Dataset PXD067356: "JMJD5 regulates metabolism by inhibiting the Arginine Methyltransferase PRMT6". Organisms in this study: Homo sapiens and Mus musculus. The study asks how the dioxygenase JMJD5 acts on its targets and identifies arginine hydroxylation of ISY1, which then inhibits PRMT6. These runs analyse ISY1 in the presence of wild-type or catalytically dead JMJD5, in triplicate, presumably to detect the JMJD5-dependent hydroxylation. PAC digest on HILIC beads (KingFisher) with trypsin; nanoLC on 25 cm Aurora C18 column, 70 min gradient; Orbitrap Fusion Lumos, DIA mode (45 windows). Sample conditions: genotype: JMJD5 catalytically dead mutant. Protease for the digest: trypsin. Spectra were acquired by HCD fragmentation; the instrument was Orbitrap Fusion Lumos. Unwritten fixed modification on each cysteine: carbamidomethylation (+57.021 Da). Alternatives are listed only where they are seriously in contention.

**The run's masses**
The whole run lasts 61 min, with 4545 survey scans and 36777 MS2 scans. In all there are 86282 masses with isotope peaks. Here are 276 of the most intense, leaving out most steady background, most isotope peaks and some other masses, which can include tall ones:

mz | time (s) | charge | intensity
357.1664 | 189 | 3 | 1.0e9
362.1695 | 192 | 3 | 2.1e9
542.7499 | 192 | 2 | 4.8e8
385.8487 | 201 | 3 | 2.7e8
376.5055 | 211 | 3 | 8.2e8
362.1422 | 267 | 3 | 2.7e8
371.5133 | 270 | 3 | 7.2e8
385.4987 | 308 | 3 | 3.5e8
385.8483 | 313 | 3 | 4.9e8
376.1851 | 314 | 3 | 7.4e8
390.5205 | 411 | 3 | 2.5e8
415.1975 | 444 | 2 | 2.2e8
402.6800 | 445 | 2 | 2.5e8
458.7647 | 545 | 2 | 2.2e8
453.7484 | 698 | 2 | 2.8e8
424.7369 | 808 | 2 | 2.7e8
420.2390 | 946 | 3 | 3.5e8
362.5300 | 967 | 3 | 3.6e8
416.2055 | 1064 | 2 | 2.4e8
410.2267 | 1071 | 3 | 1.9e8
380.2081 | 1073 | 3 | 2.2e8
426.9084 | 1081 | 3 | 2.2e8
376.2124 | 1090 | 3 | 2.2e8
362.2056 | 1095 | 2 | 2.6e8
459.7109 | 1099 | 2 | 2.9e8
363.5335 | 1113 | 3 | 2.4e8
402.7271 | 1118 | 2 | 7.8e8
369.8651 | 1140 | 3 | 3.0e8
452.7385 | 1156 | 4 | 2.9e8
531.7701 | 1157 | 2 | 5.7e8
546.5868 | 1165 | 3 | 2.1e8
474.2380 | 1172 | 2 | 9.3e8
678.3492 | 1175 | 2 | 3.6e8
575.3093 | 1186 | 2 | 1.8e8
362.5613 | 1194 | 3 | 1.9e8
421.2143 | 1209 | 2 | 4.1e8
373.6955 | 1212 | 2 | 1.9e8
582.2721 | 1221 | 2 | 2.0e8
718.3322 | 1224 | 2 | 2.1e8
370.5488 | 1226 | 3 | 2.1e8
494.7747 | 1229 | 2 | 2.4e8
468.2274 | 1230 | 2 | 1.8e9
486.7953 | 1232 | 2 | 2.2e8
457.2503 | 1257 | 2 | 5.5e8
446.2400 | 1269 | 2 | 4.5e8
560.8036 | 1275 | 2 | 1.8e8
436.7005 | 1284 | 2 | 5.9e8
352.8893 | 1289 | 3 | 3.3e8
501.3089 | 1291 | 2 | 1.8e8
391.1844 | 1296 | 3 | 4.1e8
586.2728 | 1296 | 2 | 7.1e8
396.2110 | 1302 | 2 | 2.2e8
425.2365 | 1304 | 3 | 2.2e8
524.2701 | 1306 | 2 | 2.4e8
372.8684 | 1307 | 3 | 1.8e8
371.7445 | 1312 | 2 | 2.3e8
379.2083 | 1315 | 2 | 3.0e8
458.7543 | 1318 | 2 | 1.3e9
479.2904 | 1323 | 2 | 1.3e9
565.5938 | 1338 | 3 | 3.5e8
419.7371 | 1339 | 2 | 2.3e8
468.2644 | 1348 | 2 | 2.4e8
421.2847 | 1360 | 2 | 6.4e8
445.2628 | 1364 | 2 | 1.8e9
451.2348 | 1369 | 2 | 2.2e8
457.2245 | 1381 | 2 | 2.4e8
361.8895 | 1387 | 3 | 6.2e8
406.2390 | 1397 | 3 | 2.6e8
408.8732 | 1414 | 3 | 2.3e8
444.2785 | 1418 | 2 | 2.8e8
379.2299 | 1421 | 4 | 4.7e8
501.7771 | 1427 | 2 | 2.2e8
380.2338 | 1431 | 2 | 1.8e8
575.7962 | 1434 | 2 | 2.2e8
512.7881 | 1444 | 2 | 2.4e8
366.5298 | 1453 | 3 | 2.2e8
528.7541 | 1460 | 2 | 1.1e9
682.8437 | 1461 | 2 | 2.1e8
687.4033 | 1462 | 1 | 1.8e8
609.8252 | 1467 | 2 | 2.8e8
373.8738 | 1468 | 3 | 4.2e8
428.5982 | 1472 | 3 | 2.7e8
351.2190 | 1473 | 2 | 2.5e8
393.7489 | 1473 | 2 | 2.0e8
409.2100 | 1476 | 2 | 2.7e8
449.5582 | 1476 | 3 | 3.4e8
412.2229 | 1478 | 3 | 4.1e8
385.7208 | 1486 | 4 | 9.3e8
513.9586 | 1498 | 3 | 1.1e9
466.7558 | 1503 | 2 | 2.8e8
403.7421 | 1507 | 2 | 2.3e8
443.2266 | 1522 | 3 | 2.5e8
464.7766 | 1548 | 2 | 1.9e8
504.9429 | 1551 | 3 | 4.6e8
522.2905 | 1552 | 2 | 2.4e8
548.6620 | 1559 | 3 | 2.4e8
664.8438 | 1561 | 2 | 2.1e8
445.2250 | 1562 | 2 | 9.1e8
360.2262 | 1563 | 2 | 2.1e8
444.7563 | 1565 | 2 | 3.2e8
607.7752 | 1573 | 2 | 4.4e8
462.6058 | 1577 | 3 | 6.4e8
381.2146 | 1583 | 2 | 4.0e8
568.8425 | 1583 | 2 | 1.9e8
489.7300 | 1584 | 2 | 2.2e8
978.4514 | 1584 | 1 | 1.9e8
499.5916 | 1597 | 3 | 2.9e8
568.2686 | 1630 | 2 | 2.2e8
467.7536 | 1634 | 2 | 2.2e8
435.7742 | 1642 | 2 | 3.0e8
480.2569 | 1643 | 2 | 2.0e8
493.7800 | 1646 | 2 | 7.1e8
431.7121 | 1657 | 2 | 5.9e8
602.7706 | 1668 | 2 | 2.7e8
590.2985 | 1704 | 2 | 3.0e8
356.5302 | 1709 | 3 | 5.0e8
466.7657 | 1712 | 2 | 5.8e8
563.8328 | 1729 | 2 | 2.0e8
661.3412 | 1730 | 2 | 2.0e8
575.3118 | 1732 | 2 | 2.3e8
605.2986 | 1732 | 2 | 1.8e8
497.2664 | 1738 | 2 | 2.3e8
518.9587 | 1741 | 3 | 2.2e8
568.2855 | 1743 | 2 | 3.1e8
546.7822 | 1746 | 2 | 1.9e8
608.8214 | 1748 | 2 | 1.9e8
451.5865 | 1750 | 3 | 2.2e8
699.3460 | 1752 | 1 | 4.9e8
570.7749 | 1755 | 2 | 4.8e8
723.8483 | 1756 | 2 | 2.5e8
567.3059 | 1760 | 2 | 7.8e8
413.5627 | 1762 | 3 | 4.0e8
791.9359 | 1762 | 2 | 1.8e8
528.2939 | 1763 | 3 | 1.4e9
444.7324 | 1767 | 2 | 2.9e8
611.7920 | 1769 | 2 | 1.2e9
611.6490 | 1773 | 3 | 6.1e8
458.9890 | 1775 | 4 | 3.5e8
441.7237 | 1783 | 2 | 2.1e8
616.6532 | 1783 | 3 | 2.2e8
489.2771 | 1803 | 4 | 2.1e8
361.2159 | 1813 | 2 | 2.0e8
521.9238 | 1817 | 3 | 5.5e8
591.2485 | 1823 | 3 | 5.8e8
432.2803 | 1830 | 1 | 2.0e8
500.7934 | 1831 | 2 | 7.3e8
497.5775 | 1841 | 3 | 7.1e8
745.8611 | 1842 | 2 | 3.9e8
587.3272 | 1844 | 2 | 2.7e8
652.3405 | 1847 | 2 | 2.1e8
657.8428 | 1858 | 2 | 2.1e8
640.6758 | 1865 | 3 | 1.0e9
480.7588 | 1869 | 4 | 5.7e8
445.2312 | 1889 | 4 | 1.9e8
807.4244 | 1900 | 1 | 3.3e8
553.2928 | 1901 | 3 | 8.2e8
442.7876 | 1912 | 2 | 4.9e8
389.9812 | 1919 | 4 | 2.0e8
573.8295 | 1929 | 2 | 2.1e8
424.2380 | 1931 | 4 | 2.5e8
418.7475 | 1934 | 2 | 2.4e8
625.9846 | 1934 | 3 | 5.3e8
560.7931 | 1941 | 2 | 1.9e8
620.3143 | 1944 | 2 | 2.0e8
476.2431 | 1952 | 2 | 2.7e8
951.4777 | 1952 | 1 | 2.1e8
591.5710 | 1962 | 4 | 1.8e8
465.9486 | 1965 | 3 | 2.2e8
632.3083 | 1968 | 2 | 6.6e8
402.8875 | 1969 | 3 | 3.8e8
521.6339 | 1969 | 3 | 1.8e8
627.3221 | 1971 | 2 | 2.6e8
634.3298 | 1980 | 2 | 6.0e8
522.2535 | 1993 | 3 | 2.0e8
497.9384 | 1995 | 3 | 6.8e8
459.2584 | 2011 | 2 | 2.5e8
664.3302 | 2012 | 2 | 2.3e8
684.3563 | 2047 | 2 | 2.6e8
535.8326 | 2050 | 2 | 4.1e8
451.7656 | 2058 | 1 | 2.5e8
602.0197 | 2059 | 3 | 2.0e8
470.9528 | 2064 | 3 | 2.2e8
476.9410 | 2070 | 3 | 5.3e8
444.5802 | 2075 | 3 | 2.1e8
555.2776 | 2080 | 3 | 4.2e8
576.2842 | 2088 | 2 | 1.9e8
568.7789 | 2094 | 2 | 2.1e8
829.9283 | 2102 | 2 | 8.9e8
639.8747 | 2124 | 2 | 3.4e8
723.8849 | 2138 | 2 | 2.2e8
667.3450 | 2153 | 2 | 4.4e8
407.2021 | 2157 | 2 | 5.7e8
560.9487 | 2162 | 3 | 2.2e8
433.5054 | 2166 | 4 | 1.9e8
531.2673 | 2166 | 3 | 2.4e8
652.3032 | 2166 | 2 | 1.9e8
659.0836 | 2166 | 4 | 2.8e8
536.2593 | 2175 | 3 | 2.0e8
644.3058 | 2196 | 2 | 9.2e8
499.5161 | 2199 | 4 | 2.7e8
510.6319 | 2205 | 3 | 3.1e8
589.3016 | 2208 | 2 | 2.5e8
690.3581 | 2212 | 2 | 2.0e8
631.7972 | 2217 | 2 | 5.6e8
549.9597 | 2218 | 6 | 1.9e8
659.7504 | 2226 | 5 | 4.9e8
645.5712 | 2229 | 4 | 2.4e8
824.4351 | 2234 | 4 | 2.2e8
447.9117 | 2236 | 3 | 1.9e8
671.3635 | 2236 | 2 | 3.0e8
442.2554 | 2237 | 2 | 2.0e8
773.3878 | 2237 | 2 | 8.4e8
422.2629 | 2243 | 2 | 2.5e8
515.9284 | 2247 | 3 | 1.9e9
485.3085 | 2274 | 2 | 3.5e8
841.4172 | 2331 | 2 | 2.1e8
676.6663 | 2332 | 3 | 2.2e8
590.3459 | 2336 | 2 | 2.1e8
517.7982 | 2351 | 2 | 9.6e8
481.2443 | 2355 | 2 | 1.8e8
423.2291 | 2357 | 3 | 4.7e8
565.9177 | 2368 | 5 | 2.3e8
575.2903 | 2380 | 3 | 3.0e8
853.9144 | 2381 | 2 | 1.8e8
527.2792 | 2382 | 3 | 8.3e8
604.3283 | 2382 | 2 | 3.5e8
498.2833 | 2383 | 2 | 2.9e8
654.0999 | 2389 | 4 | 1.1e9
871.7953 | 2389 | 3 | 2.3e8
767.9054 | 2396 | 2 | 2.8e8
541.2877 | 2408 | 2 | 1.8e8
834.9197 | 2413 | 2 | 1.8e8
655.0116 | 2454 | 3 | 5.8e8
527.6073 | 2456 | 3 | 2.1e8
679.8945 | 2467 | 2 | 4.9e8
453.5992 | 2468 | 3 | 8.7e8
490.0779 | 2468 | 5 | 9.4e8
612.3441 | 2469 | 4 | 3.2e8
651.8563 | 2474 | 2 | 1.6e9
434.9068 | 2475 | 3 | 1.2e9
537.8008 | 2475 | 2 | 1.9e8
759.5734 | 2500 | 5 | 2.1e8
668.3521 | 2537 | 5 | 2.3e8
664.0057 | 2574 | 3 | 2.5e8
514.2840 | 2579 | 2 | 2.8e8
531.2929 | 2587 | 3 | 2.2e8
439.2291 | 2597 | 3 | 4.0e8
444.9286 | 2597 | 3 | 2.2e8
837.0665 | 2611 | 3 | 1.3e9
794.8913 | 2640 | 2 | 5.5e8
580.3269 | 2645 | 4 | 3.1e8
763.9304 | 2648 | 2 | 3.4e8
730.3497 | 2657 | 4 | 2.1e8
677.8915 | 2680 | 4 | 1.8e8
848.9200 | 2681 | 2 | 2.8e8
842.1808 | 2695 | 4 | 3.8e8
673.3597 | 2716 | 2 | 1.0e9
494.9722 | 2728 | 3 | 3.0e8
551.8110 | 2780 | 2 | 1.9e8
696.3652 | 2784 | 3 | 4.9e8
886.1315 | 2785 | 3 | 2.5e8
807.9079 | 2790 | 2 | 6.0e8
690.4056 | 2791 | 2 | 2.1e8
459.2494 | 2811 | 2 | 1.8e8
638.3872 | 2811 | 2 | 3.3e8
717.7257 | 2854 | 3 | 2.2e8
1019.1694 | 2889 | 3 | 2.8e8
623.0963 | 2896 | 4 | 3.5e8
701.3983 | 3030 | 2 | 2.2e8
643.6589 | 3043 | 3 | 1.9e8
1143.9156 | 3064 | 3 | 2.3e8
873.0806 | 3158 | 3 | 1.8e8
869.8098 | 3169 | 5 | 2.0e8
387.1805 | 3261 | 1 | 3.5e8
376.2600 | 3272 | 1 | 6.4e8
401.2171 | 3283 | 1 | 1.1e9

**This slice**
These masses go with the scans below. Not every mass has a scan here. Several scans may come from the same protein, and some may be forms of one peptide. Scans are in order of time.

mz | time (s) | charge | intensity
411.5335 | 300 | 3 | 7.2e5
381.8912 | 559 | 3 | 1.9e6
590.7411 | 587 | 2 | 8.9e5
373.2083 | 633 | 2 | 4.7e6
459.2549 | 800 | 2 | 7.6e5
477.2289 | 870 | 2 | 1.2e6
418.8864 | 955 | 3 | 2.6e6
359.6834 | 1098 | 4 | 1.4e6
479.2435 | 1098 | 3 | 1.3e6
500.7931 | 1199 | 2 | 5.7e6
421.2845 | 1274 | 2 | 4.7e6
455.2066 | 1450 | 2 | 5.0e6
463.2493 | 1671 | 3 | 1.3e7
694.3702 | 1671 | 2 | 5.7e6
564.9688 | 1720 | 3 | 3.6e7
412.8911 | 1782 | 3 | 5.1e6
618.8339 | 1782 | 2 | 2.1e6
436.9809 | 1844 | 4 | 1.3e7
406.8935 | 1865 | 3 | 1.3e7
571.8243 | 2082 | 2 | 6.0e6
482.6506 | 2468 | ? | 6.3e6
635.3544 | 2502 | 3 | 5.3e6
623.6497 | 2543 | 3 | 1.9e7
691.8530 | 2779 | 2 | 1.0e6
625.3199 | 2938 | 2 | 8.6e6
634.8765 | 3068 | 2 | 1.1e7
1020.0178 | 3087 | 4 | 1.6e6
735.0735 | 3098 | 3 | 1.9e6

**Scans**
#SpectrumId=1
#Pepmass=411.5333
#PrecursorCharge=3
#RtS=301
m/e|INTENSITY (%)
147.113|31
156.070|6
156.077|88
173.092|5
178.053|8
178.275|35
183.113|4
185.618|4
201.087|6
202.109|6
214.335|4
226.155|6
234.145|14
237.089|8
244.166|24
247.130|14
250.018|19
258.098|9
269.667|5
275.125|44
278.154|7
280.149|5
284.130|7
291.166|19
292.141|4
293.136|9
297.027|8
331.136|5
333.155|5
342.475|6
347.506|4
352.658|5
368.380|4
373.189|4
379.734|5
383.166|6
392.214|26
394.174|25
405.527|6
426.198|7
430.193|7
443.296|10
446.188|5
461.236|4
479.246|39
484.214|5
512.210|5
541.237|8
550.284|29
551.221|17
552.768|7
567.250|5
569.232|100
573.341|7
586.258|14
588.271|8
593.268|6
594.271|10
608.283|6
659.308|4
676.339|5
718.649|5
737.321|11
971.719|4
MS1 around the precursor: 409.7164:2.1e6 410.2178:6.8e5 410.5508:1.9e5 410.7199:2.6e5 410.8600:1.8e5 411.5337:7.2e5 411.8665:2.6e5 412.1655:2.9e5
Match: QDREGPASTGSK (confidence 0.99)
Matched peaks:
m/z 147.113: y1
m/z 234.145: y2
m/z 291.166: y3
m/z 333.155: b6-18^2
m/z 383.166: b3-17
m/z 392.214: y4
m/z 405.527: p-18^3
m/z 461.236: y5-18
m/z 479.246: y5
m/z 512.210: b4-17
m/z 550.284: y6
m/z 552.768: y11^2
m/z 569.232: b5-17
m/z 586.258: b5
m/z 737.321: b7-17

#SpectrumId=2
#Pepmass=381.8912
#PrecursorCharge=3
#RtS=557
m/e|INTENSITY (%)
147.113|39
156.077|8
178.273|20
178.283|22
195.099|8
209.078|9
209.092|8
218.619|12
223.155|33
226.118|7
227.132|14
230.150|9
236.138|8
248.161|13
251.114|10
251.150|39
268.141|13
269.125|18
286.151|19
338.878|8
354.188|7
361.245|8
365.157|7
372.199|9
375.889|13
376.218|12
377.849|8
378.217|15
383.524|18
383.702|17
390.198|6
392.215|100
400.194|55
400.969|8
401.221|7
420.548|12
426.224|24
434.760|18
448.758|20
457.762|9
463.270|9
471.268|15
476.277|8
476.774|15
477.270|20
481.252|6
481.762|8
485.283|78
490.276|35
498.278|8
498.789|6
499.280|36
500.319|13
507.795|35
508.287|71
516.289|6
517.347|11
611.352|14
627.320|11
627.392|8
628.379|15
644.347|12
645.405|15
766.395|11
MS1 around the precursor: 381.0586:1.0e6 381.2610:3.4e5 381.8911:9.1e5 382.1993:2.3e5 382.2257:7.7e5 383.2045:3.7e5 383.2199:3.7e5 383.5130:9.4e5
Match: ERNVQRLTK (confidence 0.99)
Matched peaks:
m/z 147.113: y1
m/z 230.150: y2-18
m/z 248.161: y2
m/z 268.141: b2-18
m/z 269.125: b2-17
m/z 286.151: b2
m/z 338.878: y8^3
m/z 361.245: y3
m/z 372.199: a3
m/z 375.889: p-18^3
m/z 376.218: p-17^3
m/z 383.702: b6-17^2
m/z 392.215: b6^2
m/z 400.194: b3
m/z 448.758: b7^2
m/z 481.252: b4-18
m/z 490.276: b8-18^2
m/z 498.278: int. RNVQ
m/z 499.280: b8^2
m/z 500.319: y4-17
m/z 517.347: y4
m/z 627.320: b5
m/z 627.392: y5-18
m/z 628.379: y5-17
m/z 645.405: y5
m/z 766.395: b6-17

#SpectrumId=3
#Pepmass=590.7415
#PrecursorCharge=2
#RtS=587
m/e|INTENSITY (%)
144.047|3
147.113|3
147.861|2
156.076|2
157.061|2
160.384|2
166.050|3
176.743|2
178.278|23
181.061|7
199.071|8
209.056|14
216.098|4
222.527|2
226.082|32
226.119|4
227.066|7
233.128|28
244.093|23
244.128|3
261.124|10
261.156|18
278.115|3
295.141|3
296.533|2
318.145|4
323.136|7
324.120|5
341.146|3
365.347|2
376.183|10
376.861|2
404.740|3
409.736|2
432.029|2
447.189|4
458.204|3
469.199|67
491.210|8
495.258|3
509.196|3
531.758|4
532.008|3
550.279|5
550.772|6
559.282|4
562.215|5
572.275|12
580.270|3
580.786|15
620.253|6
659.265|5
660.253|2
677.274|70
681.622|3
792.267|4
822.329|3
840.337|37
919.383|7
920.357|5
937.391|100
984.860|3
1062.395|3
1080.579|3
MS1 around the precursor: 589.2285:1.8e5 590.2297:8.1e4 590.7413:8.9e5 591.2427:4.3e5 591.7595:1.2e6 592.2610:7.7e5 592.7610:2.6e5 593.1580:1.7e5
Match: ENPYGEDDNK (confidence 0.99)
Matched peaks:
m/z 147.113: y1
m/z 216.098: a2
m/z 226.082: b2-18
m/z 227.066: b2-17
m/z 233.128: int. PY-28
m/z 244.093: b2
m/z 244.128: y2-17
m/z 261.124: int. PY
m/z 261.156: y2
m/z 318.145: int. PYG
m/z 323.136: b3-18
m/z 324.120: b3-17
m/z 341.146: b3
m/z 376.183: y3
m/z 447.189: int. PYGE
m/z 469.199: y8^2
m/z 491.210: y4
m/z 562.215: int. PYGED
m/z 620.253: y5
m/z 659.265: y6-18
m/z 660.253: y6-17
m/z 677.274: y6
m/z 822.329: y7-18
m/z 840.337: y7
m/z 919.383: y8-18
m/z 920.357: y8-17
m/z 937.391: y8

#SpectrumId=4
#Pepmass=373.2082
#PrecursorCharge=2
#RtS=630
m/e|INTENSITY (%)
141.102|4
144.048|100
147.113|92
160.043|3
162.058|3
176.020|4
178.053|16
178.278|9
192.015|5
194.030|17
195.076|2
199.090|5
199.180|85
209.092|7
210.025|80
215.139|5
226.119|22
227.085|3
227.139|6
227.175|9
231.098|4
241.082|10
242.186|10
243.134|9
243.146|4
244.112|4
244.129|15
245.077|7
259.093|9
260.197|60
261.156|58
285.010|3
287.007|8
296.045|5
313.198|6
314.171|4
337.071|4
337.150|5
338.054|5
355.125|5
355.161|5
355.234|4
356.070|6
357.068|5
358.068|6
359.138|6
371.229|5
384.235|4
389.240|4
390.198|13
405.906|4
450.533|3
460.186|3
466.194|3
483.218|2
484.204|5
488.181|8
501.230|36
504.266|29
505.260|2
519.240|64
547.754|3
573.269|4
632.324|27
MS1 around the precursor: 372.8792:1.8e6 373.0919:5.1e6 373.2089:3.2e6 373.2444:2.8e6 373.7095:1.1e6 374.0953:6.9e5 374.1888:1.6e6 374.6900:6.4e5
Match: LIEAGDK (confidence 0.85)
Matched peaks:
m/z 147.113: y1
m/z 199.180: a2
m/z 227.175: b2
m/z 244.129: y2-18
m/z 314.171: int. IEA
m/z 390.198: y4
m/z 501.230: y5-18
m/z 519.240: y5
m/z 632.324: y6

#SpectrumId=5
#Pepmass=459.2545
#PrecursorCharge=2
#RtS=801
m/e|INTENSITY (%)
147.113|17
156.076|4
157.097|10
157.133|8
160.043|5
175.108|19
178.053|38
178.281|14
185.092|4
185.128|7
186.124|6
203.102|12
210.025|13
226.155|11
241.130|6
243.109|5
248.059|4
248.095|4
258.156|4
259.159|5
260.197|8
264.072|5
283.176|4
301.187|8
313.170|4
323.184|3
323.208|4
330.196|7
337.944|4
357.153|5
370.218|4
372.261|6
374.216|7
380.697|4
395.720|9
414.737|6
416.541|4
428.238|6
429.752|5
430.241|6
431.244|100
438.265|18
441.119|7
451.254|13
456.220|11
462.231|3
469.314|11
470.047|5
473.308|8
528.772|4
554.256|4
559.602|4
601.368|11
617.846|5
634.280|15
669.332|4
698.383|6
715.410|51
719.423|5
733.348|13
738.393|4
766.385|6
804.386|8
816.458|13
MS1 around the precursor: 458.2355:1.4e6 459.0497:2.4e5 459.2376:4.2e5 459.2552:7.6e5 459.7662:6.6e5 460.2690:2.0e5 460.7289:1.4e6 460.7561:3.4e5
Match: TTNQNVIK (confidence 0.99)
Matched peaks:
m/z 147.113: y1
m/z 175.108: a2
m/z 185.092: b2-18
m/z 203.102: b2
m/z 260.197: y2
m/z 301.187: y5^2
m/z 357.153: int. NQN
m/z 456.220: int. NQNV
m/z 473.308: y4
m/z 601.368: y5
m/z 698.383: y6-17
m/z 715.410: y6
m/z 816.458: y7

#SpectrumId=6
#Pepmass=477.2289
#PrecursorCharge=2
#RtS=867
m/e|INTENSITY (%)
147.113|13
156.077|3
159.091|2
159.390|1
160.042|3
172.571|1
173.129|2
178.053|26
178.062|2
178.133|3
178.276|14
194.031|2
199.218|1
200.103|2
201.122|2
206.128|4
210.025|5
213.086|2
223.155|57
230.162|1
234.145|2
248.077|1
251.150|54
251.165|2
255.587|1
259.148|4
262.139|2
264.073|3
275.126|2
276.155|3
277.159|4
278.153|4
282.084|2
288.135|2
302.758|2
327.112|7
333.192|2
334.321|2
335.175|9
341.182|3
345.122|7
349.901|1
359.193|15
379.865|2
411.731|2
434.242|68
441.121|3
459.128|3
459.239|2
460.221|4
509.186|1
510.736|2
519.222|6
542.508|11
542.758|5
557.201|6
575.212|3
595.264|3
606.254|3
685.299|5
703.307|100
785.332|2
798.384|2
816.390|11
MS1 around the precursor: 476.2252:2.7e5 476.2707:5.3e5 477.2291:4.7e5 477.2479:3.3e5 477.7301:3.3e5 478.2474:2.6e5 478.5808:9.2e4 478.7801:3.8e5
Match: HLPSCPDK (confidence 0.99)
Matched peaks:
m/z 147.113: y1
m/z 213.086: int. PD
m/z 223.155: a2
m/z 251.150: b2
m/z 262.139: y2
m/z 327.112: int. PSC-18
m/z 341.182: y3-18
m/z 345.122: int. PSC
m/z 359.193: y3
m/z 519.222: y4
m/z 557.201: int. PSCPD
m/z 595.264: b5
m/z 606.254: y5
m/z 685.299: y6-18
m/z 703.307: y6
m/z 798.384: y7-18
m/z 816.390: y7

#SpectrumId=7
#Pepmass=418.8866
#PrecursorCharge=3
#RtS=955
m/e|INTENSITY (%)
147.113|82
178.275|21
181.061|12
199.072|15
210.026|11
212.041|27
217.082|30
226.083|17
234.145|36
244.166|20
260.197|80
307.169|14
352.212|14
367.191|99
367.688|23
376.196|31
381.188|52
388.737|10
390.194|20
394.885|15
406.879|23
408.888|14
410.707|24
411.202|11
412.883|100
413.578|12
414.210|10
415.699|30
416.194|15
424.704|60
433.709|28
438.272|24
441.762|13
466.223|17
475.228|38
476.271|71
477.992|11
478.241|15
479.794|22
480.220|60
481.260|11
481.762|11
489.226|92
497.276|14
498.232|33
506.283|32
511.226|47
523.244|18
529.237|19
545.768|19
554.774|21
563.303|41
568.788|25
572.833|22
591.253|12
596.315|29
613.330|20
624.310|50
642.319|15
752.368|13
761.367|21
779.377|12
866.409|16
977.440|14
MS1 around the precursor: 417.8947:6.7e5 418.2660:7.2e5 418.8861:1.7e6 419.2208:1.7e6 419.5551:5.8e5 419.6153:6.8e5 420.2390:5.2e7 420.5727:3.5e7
Match: ENERLHSELK (confidence 0.99)
Matched peaks:
m/z 147.113: y1
m/z 199.072: int. SE-18
m/z 217.082: int. SE
m/z 226.083: b2-18
m/z 260.197: y2
m/z 307.169: y5^2
m/z 381.188: b6-18^2
m/z 390.194: b6^2
m/z 412.883: p-18^3
m/z 424.704: b7-18^2
m/z 433.709: b7^2
m/z 441.762: y7^2
m/z 476.271: y4
m/z 489.226: b8-18^2
m/z 497.276: y8-18^2
m/z 498.232: b8^2
m/z 506.283: y8^2
m/z 511.226: b4-18
m/z 529.237: b4
m/z 545.768: b9-18^2
m/z 554.774: b9^2
m/z 563.303: y9^2
m/z 613.330: y5
m/z 624.310: b5-18
m/z 642.319: b5
m/z 761.367: b6-18
m/z 779.377: b6
m/z 866.409: b7
m/z 977.440: b8-18

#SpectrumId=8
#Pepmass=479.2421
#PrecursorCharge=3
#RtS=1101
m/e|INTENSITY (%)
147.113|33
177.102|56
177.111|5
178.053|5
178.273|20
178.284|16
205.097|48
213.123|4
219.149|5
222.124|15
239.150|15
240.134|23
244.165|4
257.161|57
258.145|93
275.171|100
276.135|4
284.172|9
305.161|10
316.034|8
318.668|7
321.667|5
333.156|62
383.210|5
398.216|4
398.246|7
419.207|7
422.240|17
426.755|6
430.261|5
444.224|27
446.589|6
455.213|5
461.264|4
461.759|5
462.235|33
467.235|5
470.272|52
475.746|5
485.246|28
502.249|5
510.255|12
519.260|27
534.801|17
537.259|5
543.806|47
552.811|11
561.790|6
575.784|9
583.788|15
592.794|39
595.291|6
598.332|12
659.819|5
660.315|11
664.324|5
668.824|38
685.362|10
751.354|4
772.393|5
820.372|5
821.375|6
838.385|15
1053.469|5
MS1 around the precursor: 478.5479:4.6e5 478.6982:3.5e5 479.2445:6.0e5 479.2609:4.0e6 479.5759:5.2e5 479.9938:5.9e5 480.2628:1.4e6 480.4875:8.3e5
Match: VFRTCSSLSNHK (confidence 0.99)
Matched peaks:
m/z 147.113: y1
m/z 219.149: a2
m/z 284.172: y2
m/z 398.216: y3
m/z 467.235: y4-18
m/z 485.246: y4
m/z 595.291: y10^2
m/z 598.332: y5
m/z 659.819: y11-18^2
m/z 660.315: y11-17^2
m/z 664.324: b5
m/z 668.824: y11^2
m/z 685.362: y6
m/z 751.354: b6
m/z 772.393: y7
m/z 820.372: b7-18
m/z 838.385: b7

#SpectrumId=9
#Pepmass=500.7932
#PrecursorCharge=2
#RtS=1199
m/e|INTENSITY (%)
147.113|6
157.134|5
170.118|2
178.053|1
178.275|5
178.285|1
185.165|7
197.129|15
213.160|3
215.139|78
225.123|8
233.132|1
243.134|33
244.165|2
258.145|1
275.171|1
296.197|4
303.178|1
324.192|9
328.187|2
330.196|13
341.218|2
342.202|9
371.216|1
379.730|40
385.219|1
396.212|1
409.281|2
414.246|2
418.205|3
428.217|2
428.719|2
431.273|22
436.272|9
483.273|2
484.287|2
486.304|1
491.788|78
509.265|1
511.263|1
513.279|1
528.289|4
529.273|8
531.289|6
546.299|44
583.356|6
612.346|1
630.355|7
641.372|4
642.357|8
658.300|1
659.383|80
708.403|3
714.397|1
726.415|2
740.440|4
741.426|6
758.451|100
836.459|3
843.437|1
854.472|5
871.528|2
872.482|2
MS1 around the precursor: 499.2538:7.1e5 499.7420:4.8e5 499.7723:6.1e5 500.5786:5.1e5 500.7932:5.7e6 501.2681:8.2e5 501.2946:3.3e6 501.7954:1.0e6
Match: EIVIDRQK (confidence 0.99)
Matched peaks:
m/z 147.113: y1
m/z 185.165: int. IV-28
m/z 213.160: int. IV
m/z 215.139: a2
m/z 225.123: b2-18
m/z 243.134: b2
m/z 258.145: y2-17
m/z 275.171: y2
m/z 324.192: b3-18
m/z 328.187: int. VID
m/z 330.196: y5^2
m/z 342.202: b3
m/z 371.216: y6-17^2
m/z 379.730: y6^2
m/z 385.219: int. IDR
m/z 414.246: y3-17
m/z 431.273: y3
m/z 436.272: y7^2
m/z 484.287: int. VIDR
m/z 491.788: p-18^2
m/z 513.279: int. IDRQ
m/z 528.289: y4-18
m/z 529.273: y4-17
m/z 546.299: y4
m/z 641.372: y5-18
m/z 642.357: y5-17
m/z 659.383: y5
m/z 708.403: b6-18
m/z 726.415: b6
m/z 740.440: y6-18
m/z 741.426: y6-17
m/z 758.451: y6
m/z 836.459: b7-18
m/z 854.472: b7
m/z 871.528: y7

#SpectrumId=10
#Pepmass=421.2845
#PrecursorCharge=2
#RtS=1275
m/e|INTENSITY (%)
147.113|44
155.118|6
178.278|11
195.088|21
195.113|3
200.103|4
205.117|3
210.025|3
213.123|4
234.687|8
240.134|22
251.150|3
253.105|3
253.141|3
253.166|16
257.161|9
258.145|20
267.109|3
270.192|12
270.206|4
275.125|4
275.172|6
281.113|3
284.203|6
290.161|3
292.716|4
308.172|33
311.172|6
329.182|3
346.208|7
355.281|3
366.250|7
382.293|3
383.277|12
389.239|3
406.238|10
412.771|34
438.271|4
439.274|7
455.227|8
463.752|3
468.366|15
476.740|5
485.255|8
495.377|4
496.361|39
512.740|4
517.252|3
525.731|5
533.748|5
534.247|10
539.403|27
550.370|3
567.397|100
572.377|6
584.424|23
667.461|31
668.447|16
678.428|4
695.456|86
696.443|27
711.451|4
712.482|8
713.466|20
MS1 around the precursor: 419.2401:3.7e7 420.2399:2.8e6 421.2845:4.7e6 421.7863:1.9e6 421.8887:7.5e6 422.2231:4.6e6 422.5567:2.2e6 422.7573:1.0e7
Match: IRIIAQK (confidence 0.99)
Matched peaks:
m/z 147.113: y1
m/z 200.103: int. AQ
m/z 253.166: b2-17
m/z 257.161: y2-18
m/z 258.145: y2-17
m/z 270.192: b2
m/z 275.172: y2
m/z 284.203: b5^2
m/z 329.182: y3-17
m/z 346.208: y3
m/z 355.281: a3
m/z 366.250: b3-17
m/z 383.277: b3
m/z 412.771: p-17^2
m/z 468.366: a4
m/z 496.361: b4
m/z 539.403: a5
m/z 550.370: b5-17
m/z 567.397: b5
m/z 572.377: y5
m/z 667.461: a6
m/z 678.428: b6-17
m/z 695.456: b6
m/z 711.451: y6-17

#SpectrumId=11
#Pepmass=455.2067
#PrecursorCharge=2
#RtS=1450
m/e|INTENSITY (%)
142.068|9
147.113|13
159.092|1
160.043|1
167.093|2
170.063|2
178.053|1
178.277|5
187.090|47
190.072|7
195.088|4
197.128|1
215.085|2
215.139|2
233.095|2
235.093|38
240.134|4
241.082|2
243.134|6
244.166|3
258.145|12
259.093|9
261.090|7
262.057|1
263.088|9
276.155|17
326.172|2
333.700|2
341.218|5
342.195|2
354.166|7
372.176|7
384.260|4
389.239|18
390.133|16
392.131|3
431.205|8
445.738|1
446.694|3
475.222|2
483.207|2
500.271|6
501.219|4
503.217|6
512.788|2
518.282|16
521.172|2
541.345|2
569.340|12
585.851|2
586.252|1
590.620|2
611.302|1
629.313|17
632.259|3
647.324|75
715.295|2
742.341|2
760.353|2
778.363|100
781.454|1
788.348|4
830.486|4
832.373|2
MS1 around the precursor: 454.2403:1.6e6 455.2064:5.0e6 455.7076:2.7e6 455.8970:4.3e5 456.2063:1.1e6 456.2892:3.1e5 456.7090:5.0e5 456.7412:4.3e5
Match: MMEELEK (confidence 0.99)
Matched peaks:
m/z 147.113: y1
m/z 215.139: int. EL-28
m/z 233.095: int. ME-28
m/z 235.093: a2
m/z 241.082: int. EE-18
m/z 243.134: int. EL
m/z 258.145: y2-18
m/z 259.093: int. EE
m/z 261.090: int. ME
m/z 263.088: b2
m/z 276.155: y2
m/z 354.166: int. EEL-18
m/z 372.176: int. EEL
m/z 389.239: y3
m/z 390.133: int. MEE
m/z 392.131: b3
m/z 446.694: p-17^2
m/z 500.271: y4-18
m/z 501.219: int. EELE
m/z 503.217: int. MEEL
m/z 518.282: y4
m/z 521.172: b4
m/z 629.313: y5-18
m/z 647.324: y5
m/z 760.353: y6-18
m/z 778.363: y6

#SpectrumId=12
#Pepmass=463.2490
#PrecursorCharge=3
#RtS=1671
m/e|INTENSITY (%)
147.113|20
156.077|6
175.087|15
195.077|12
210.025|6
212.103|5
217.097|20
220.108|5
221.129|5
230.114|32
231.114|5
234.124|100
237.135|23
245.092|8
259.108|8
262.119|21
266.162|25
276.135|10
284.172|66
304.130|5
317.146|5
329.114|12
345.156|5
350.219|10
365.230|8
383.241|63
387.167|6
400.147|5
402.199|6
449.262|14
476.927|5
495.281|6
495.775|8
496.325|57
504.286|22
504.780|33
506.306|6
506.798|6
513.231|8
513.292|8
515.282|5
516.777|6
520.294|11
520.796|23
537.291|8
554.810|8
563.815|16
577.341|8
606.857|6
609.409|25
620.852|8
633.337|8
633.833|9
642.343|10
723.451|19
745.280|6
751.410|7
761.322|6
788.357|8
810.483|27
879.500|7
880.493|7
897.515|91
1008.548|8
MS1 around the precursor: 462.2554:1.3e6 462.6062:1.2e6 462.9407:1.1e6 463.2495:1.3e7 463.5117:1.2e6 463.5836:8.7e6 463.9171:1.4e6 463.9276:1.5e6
Match: NFTQSSNLIVHK (confidence 0.99)
Matched peaks:
m/z 147.113: y1
m/z 212.103: int. TQ-18
m/z 230.114: int. TQ
m/z 234.124: a2
m/z 237.135: int. VH
m/z 245.092: b2-17
m/z 262.119: b2
m/z 266.162: y2-18
m/z 284.172: y2
m/z 317.146: int. TQS
m/z 345.156: b3-18
m/z 350.219: int. IVH
m/z 365.230: y3-18
m/z 383.241: y3
m/z 402.199: int. SSNL
m/z 449.262: y8^2
m/z 496.325: y4
m/z 504.286: y9-18^2
m/z 504.780: y9-17^2
m/z 513.292: y9^2
m/z 554.810: y10-18^2
m/z 563.815: y10^2
m/z 609.409: y5
m/z 723.451: y6
m/z 761.322: b7-18
m/z 810.483: y7
m/z 879.500: y8-18
m/z 880.493: y8-17
m/z 897.515: y8
m/z 1008.548: y9-17

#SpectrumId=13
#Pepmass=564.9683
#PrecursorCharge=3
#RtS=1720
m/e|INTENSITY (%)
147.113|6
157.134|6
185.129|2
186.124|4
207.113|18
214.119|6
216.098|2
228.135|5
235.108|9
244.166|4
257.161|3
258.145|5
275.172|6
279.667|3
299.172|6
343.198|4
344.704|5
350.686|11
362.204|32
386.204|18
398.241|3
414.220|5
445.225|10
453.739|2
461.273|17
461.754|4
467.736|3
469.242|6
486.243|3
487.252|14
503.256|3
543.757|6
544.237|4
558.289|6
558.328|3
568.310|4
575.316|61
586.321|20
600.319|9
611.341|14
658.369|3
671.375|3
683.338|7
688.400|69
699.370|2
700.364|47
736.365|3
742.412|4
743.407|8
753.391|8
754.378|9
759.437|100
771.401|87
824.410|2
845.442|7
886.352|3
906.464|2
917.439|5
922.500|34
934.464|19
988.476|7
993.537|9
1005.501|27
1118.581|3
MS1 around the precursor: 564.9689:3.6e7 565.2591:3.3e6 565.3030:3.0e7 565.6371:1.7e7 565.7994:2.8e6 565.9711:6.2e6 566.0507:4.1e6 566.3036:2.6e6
Match: KVDGSVNAYAINVSQK (confidence 0.99)
Matched peaks:
m/z 147.113: y1
m/z 157.134: int. AI-28
m/z 185.129: int. AI
m/z 186.124: int. VN-28
m/z 207.113: int. AY-28
m/z 214.119: int. VN
m/z 216.098: int. SQ
m/z 228.135: int. IN
m/z 235.108: int. AY
m/z 257.161: y2-18
m/z 258.145: y2-17
m/z 275.172: y2
m/z 299.172: int. AIN
m/z 343.198: b3
m/z 344.704: y6^2
m/z 350.686: b7^2
m/z 362.204: y3
m/z 386.204: b8^2
m/z 398.241: int. AINV
m/z 461.273: y4
m/z 461.754: y8^2
m/z 467.736: b9^2
m/z 469.242: b5-18
m/z 487.252: b5
m/z 503.256: b10^2
m/z 558.289: y5-17
m/z 558.328: a6
m/z 568.310: b6-18
m/z 575.316: y5
m/z 586.321: b6
m/z 671.375: y6-17
m/z 683.338: b7-17
m/z 688.400: y6
m/z 700.364: b7
m/z 742.412: y7-17
m/z 743.407: a8
m/z 753.391: b8-18
m/z 754.378: b8-17
m/z 759.437: y7
m/z 771.401: b8
m/z 906.464: a9
m/z 917.439: b9-17
m/z 922.500: y8
m/z 934.464: b9
m/z 988.476: b10-17
m/z 993.537: y9
m/z 1005.501: b10
m/z 1118.581: b11

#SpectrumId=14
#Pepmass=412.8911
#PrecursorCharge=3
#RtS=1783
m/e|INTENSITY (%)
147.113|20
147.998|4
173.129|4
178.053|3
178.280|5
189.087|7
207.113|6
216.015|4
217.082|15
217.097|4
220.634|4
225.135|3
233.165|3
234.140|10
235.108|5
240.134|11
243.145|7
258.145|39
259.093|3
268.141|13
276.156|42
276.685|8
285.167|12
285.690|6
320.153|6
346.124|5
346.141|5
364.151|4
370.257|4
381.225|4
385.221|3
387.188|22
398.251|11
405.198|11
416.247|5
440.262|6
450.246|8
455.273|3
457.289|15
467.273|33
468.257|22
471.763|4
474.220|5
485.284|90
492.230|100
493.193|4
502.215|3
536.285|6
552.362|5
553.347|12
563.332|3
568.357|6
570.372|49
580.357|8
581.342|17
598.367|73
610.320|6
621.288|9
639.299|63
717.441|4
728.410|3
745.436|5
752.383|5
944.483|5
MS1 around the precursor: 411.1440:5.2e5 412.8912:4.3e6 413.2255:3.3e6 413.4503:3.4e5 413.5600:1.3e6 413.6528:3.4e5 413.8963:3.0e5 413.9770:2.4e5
Match: QRLSLFSEEK (confidence 0.99)
Matched peaks:
m/z 147.113: y1
m/z 189.087: int. SE-28
m/z 207.113: int. FS-28
m/z 217.082: int. SE
m/z 217.097: int. FS-18
m/z 234.140: b4-18^2
m/z 235.108: int. FS
m/z 243.145: b4^2
m/z 258.145: y2-18
m/z 259.093: int. EE
m/z 268.141: b2-17
m/z 276.156: y2
m/z 285.167: b2
m/z 320.153: y5^2
m/z 346.124: int. SEE
m/z 346.141: int. FSE-18
m/z 364.151: int. FSE
m/z 370.257: a3
m/z 381.225: b3-17
m/z 387.188: y3-18
m/z 398.251: b3
m/z 405.198: y3
m/z 457.289: a4
m/z 467.273: b4-18
m/z 468.257: b4-17
m/z 474.220: y4-18
m/z 485.284: b4
m/z 492.230: y4
m/z 493.193: int. FSEE
m/z 570.372: a5
m/z 580.357: b5-18
m/z 581.342: b5-17
m/z 598.367: b5
m/z 621.288: y5-18
m/z 639.299: y5
m/z 717.441: a6
m/z 728.410: b6-17
m/z 745.436: b6
m/z 752.383: y6
m/z 944.483: b8-17

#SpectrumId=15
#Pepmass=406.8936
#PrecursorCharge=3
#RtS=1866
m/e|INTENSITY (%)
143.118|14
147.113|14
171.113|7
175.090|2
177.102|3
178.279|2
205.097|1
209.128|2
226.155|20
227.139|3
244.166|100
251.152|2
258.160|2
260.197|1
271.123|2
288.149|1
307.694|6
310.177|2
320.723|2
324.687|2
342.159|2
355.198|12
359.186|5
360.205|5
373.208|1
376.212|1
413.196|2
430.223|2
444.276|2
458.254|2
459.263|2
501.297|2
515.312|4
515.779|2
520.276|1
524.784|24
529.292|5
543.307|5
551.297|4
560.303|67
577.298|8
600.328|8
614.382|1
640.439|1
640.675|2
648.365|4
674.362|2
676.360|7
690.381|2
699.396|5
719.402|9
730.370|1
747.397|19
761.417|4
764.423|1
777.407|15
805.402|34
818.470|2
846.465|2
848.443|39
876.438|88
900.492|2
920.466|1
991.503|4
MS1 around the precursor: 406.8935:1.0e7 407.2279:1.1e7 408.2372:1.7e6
Match: VAMRALGFEPK (confidence 0.99)
Matched peaks:
m/z 143.118: a2
m/z 147.113: y1
m/z 171.113: b2
m/z 177.102: int. GF-28
m/z 205.097: int. GF
m/z 226.155: y2-18
m/z 227.139: y2-17
m/z 244.166: y2
m/z 288.149: int. MR
m/z 355.198: y3-18
m/z 359.186: int. AMR
m/z 373.208: y3
m/z 430.223: int. AMRA
m/z 458.254: b4
m/z 459.263: y8^2
m/z 501.297: a5
m/z 515.779: y9-18^2
m/z 520.276: y4
m/z 524.784: y9^2
m/z 529.292: b5
m/z 551.297: y10-18^2
m/z 560.303: y10^2
m/z 577.298: y5
m/z 690.381: y6
m/z 699.396: b7
m/z 761.417: y7
m/z 818.470: a8
m/z 846.465: b8
m/z 900.492: y8-17

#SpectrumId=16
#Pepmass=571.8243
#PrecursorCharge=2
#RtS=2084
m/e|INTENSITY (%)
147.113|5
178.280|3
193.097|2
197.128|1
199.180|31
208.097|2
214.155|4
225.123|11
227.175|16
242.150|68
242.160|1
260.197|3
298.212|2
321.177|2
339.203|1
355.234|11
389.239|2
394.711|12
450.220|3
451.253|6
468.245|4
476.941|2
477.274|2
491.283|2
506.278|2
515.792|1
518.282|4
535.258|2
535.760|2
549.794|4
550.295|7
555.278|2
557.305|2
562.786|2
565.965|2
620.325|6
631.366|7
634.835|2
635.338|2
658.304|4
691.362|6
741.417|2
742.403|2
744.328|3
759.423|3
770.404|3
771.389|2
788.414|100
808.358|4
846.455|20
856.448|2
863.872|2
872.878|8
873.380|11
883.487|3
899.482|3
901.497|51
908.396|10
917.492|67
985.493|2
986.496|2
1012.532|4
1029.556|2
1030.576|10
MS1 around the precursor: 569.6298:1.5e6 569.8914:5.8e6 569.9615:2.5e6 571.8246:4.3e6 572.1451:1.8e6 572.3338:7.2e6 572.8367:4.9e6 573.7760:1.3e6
Match: LQLPAGLESSK (confidence 0.99)
Matched peaks:
m/z 147.113: y1
m/z 214.155: a2
m/z 225.123: b2-17
m/z 242.150: b2
m/z 321.177: y3
m/z 339.203: int. QLP
m/z 355.234: b3
m/z 394.711: y8^2
m/z 450.220: y4
m/z 451.253: y9^2
m/z 468.245: int. PAGLE
m/z 506.278: y10-18^2
m/z 555.278: int. PAGLES
m/z 620.325: y6
m/z 691.362: y7
m/z 770.404: y8-18
m/z 771.389: y8-17
m/z 788.414: y8
m/z 883.487: y9-18
m/z 901.497: y9
m/z 1012.532: y10-17
m/z 1029.556: y10
Likely interfering peptide: LLASQLEEIK, charge 2, m/z 572.33; its peaks: b2 227.175, y2 260.197, b3 298.212, y3 389.239, y4 518.282, y5 631.366, y6 759.423, y7 846.455, y8 917.492, y9 1030.576

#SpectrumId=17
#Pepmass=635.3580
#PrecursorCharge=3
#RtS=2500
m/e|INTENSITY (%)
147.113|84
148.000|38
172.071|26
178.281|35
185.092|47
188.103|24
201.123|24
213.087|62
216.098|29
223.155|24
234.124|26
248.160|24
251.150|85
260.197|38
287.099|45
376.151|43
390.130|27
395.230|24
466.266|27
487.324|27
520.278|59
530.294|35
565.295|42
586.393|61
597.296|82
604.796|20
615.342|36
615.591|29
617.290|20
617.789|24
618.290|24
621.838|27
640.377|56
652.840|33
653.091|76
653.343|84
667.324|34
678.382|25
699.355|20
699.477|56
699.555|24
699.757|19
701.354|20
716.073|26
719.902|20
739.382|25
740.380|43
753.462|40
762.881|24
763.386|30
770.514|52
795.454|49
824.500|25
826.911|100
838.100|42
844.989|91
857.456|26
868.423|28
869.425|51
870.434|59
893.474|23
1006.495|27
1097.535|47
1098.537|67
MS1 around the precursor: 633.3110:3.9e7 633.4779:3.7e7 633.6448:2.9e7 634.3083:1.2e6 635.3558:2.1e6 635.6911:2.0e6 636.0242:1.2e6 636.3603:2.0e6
Match: NTVVRAYSDQAIVNLLK (confidence 0.99)
Matched peaks:
m/z 147.113: y1
m/z 188.103: a2
m/z 216.098: b2
m/z 260.197: y2
m/z 487.324: y4
m/z 586.393: y5
m/z 699.477: y6
m/z 770.514: y7
m/z 795.454: y14^2
m/z 844.989: y15^2
m/z 1006.495: b9

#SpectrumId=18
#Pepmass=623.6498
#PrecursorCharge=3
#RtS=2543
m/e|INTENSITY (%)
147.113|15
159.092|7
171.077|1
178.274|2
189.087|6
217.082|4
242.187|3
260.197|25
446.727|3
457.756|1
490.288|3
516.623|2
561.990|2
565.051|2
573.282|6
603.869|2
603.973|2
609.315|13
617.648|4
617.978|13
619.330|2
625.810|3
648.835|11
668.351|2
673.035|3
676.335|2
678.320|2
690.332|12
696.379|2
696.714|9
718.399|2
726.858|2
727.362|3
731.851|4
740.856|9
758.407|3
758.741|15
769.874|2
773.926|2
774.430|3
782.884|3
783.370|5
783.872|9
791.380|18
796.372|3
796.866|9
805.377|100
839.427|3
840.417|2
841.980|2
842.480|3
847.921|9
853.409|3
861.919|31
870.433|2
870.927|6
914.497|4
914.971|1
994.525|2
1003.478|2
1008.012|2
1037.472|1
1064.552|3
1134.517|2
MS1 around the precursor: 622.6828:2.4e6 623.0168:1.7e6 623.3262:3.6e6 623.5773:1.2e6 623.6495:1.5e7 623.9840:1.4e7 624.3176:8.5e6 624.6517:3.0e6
Match: [Carbamyl]-MIREYRQMVETELK (confidence 0.80)
Matched peaks:
m/z 147.113: y1
m/z 242.187: y2-18
m/z 260.197: y2
m/z 446.727: b6^2
m/z 490.288: y4
m/z 573.282: b4
m/z 617.648: p-18^3
m/z 617.978: p-17^3
m/z 619.330: y5
m/z 625.810: b9^2
m/z 648.835: y10^2
m/z 690.332: b10^2
m/z 718.399: y6
m/z 731.851: b11-18^2
m/z 740.856: b11^2
m/z 796.372: b12-18^2
m/z 796.866: b12-17^2
m/z 805.377: b12^2
m/z 853.409: b13-17^2
m/z 861.919: b13^2
m/z 1003.478: b7-17
m/z 1134.517: b8-17

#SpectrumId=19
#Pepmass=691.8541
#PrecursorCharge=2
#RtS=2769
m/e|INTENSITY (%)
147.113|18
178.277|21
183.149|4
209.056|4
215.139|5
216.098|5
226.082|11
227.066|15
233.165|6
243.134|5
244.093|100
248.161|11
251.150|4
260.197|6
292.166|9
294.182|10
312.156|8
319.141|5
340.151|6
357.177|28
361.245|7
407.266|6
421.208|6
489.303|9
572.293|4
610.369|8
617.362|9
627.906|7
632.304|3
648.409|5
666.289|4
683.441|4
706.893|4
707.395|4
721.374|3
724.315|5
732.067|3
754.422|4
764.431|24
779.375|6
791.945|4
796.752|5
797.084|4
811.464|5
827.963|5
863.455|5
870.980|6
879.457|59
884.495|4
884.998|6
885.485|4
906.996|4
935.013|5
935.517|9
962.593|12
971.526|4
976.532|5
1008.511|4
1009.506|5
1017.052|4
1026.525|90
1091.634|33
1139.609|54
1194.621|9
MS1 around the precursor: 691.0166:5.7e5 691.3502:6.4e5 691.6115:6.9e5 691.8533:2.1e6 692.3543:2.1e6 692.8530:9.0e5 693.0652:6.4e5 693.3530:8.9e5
Match: DQLFDFQQLTK (confidence 0.99)
Matched peaks:
m/z 147.113: y1
m/z 215.139: int. LT
m/z 216.098: a2
m/z 226.082: b2-18
m/z 227.066: b2-17
m/z 244.093: b2
m/z 248.161: y2
m/z 340.151: b3-17
m/z 357.177: b3
m/z 361.245: y3
m/z 489.303: y4
m/z 617.362: y5
m/z 764.431: y6
m/z 879.457: y7
m/z 1008.511: y8-18
m/z 1009.506: y8-17
m/z 1026.525: y8
m/z 1139.609: y9

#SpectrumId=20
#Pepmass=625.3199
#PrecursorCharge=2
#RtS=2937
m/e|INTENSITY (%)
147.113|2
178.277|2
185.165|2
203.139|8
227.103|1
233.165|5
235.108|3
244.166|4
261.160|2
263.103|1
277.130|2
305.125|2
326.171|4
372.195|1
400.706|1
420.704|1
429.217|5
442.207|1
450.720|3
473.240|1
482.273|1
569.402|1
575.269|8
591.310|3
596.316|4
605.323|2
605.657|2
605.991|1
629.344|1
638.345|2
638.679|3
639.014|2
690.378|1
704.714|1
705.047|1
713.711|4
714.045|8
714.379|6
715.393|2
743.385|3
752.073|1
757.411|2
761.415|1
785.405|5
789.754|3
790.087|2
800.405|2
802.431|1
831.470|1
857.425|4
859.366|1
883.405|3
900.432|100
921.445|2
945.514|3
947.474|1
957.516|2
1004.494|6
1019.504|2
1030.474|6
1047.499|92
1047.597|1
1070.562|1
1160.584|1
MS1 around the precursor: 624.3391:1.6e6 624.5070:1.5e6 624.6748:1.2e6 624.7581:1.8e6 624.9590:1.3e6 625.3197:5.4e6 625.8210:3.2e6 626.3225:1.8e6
Match: [Carbamyl]-GGFNRPLDFIA (confidence 0.80)
Matched peaks:
m/z 203.139: y2
m/z 233.165: int. FI-28
m/z 235.108: int. DF-28
m/z 261.160: int. FI
m/z 263.103: int. DF
m/z 277.130: a3
m/z 305.125: b3
m/z 326.171: int. PLD
m/z 442.207: b8-17^2
m/z 450.720: b8^2
m/z 473.240: int. PLDF
m/z 482.273: int. RPLD
m/z 575.269: b5
m/z 757.411: a7
m/z 785.405: b7
m/z 831.470: y7
m/z 883.405: b8-17
m/z 900.432: b8
m/z 945.514: y8
m/z 1019.504: a9
m/z 1030.474: b9-17
m/z 1047.499: b9
m/z 1160.584: b10

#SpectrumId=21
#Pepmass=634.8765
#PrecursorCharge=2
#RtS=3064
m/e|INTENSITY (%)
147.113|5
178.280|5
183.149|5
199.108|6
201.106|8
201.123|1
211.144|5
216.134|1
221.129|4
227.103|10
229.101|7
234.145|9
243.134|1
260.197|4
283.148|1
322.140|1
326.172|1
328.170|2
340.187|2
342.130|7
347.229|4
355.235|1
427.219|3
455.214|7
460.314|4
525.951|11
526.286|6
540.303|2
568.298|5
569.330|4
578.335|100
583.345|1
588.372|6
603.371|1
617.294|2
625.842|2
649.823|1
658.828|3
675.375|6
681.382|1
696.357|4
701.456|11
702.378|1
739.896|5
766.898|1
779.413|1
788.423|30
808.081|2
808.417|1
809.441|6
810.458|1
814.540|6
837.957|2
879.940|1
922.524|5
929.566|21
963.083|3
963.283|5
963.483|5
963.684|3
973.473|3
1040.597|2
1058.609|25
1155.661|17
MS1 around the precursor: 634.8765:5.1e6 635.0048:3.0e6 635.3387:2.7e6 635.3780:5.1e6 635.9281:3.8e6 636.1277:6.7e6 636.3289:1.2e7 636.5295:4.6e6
Match: IPEDILQLLSK (confidence 0.99)
Matched peaks:
m/z 147.113: y1
m/z 183.149: a2
m/z 199.108: int. PE-28
m/z 201.123: int. LS
m/z 211.144: b2
m/z 216.134: y2-18
m/z 227.103: int. PE
m/z 234.145: y2
m/z 340.187: b3
m/z 342.130: int. PED
m/z 347.229: y3
m/z 355.235: int. ILQ
m/z 427.219: a4
m/z 455.214: b4
m/z 460.314: y4
m/z 540.303: a5
m/z 568.298: b5
m/z 569.330: y10-18^2
m/z 578.335: y10^2
m/z 588.372: y5
m/z 681.382: b6
m/z 696.357: int. PEDILQ
m/z 701.456: y6
m/z 809.441: b7
m/z 814.540: y7
m/z 922.524: b8
m/z 929.566: y8
m/z 1040.597: y9-18
m/z 1058.609: y9
m/z 1155.661: y10

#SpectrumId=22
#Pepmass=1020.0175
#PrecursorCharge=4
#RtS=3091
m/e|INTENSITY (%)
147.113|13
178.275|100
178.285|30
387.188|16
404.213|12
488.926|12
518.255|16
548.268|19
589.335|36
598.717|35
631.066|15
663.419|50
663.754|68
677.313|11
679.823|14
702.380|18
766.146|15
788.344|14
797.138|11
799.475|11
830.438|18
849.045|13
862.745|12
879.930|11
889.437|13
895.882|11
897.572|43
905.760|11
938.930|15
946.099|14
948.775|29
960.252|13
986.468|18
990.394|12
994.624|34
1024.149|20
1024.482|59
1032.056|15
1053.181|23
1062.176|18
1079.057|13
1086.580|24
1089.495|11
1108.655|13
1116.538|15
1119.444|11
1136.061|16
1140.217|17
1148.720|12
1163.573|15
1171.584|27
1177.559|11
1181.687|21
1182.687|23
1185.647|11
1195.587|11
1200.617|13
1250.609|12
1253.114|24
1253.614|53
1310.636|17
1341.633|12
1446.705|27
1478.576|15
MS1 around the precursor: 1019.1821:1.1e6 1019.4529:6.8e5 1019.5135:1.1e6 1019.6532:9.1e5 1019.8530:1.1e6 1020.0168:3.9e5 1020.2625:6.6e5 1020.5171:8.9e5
Match: KLEAFPLGTEVGTDIYADDETVRNLQEQLQLANQEK selected as M+1 (confidence 0.90)
Matched peaks:
m/z 147.113: y1
m/z 387.188: y3-17
m/z 404.213: y3
m/z 518.255: y4
m/z 589.335: b5
m/z 702.380: y6
m/z 799.475: b7
m/z 830.438: y7
m/z 1086.580: b10
m/z 1136.061: y19^2
m/z 1171.584: y20^2
m/z 1185.647: b11
m/z 1200.617: y10
m/z 1253.114: y21^2
m/z 1253.614: y21^2 M+1
m/z 1310.636: b35^3

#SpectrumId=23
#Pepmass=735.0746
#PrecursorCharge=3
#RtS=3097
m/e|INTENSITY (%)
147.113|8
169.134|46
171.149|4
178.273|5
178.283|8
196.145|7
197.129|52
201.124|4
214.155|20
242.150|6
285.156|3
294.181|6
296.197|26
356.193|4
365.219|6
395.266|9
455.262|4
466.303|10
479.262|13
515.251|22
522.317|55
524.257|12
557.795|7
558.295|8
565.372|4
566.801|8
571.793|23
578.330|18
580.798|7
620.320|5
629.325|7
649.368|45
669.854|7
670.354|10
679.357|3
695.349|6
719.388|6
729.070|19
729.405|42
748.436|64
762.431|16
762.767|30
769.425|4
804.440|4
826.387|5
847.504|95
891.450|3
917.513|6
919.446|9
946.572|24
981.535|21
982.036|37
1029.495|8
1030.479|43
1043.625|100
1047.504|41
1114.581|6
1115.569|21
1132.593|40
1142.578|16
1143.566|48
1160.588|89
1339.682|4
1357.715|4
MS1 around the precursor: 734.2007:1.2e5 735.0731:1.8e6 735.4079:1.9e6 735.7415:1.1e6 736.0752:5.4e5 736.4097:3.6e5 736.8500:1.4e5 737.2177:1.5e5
Match: QIENARMFGIPVVVAVNAFK (confidence 0.99)
Matched peaks:
m/z 147.113: y1
m/z 169.134: int. PV-28
m/z 197.129: int. PV
m/z 214.155: a2
m/z 242.150: b2
m/z 285.156: int. AVN
m/z 294.181: y2
m/z 296.197: int. PVV
m/z 356.193: int. AVNA
m/z 365.219: y3
m/z 395.266: int. PVVV
m/z 466.303: int. PVVVA
m/z 479.262: y4
m/z 515.251: b9-18^2
m/z 522.317: y10^2
m/z 524.257: b9^2
m/z 565.372: int. PVVVAV
m/z 571.793: b10-18^2
m/z 578.330: y5
m/z 580.798: b10^2
m/z 620.320: b11-18^2
m/z 629.325: b11^2
m/z 649.368: y6
m/z 669.854: b12-18^2
m/z 670.354: b12-18^2 M+1
m/z 695.349: b6-17
m/z 719.388: b13-18^2
m/z 729.070: p-18^3
m/z 729.405: p-17^3
m/z 748.436: y7
m/z 804.440: b15-18^2
m/z 826.387: b7-17
m/z 847.504: y8
m/z 946.572: y9
m/z 981.535: y18^2
m/z 982.036: y18^2 M+1
m/z 1029.495: b9-18
m/z 1030.479: b9-17
m/z 1043.625: y10
m/z 1047.504: b9
m/z 1132.593: a10
m/z 1142.578: b10-18
m/z 1143.566: b10-17
m/z 1160.588: b10
m/z 1339.682: b12-17

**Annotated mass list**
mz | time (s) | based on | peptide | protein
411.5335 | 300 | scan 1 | QDREGPASTGSK | FAM171A1
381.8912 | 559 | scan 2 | ERNVQRLTK | CEP85L
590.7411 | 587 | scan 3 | ENPYGEDDNK | INTS14
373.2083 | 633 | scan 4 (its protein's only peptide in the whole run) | LIEAGDK | Lcorl (rests on one peptide)
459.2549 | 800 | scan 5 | TTNQNVIK | KIF18A
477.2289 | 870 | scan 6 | HLPSCPDK | SLC27A4
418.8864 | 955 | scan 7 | ENERLHSELK | SCLT1
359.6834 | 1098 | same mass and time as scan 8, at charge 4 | VFRTCSSLSNHK | ZNF195
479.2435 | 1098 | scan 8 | VFRTCSSLSNHK | ZNF195
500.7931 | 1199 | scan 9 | EIVIDRQK | CEP85L
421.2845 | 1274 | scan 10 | IRIIAQK | MTHFD1 (or a close relative)
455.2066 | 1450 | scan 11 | MMEELEK | CEP85L
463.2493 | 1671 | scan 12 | NFTQSSNLIVHK | ZNF195
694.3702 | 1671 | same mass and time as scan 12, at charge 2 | NFTQSSNLIVHK | ZNF195
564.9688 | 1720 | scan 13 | KVDGSVNAYAINVSQK | SNRNP27
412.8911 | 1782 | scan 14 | QRLSLFSEEK | CEP85L
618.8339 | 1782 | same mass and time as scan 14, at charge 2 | QRLSLFSEEK | CEP85L
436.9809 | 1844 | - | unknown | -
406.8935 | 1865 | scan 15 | VAMRALGFEPK | CETN2
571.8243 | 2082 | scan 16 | LQLPAGLESSK | FAM171A1
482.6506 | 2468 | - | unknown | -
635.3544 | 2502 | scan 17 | NTVVRAYSDQAIVNLLK | GCN1
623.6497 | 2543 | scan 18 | [Carbamyl]-MIREYRQMVETELK (uncertain) | YWHAE, if the peptide is right
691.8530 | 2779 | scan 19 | DQLFDFQQLTK | SCLT1
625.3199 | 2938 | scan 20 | [Carbamyl]-GGFNRPLDFIA (uncertain) | SNRNP27, if the peptide is right
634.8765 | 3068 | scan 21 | IPEDILQLLSK | SKA3
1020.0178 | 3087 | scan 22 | KLEAFPLGTEVGTDIYADDETVRNLQEQLQLANQEK selected as M+1 | SCLT1
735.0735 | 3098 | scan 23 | QIENARMFGIPVVVAVNAFK | MTHFD1

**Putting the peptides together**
- Scans 1 and 16: 2 peptides of Protein FAM171A1 (FAM171A1, Q5VUB5). These scans cover residues 342-352 and 501-512 of its 890 residues.
- Scans 2, 9, 11 and 14: 4 peptides of Centrosomal protein of 85 kDa-like (CEP85L, Q5SZL2). These scans cover residues 375-382, 464-473, 654-660 and 662-670 of its 805 residues.
- Scans 7, 19 and 22: 3 peptides of Sodium channel and clathrin linker 1 (SCLT1, Q96NL6). These scans cover residues 94-103, 109-144 and 184-194 of its 688 residues.
- Scans 8 and 12: 2 peptides of Zinc finger protein 195 (ZNF195, O14628). These scans cover residues 474-485 and 530-541 of its 629 residues.
- Scans 10 and 23: 2 peptides of C-1-tetrahydrofolate synthase, cytoplasmic (MTHFD1, P11586). These scans cover residues 741-760 and 826-832 of its 935 residues. 1 of the peptides could also come from a close relative.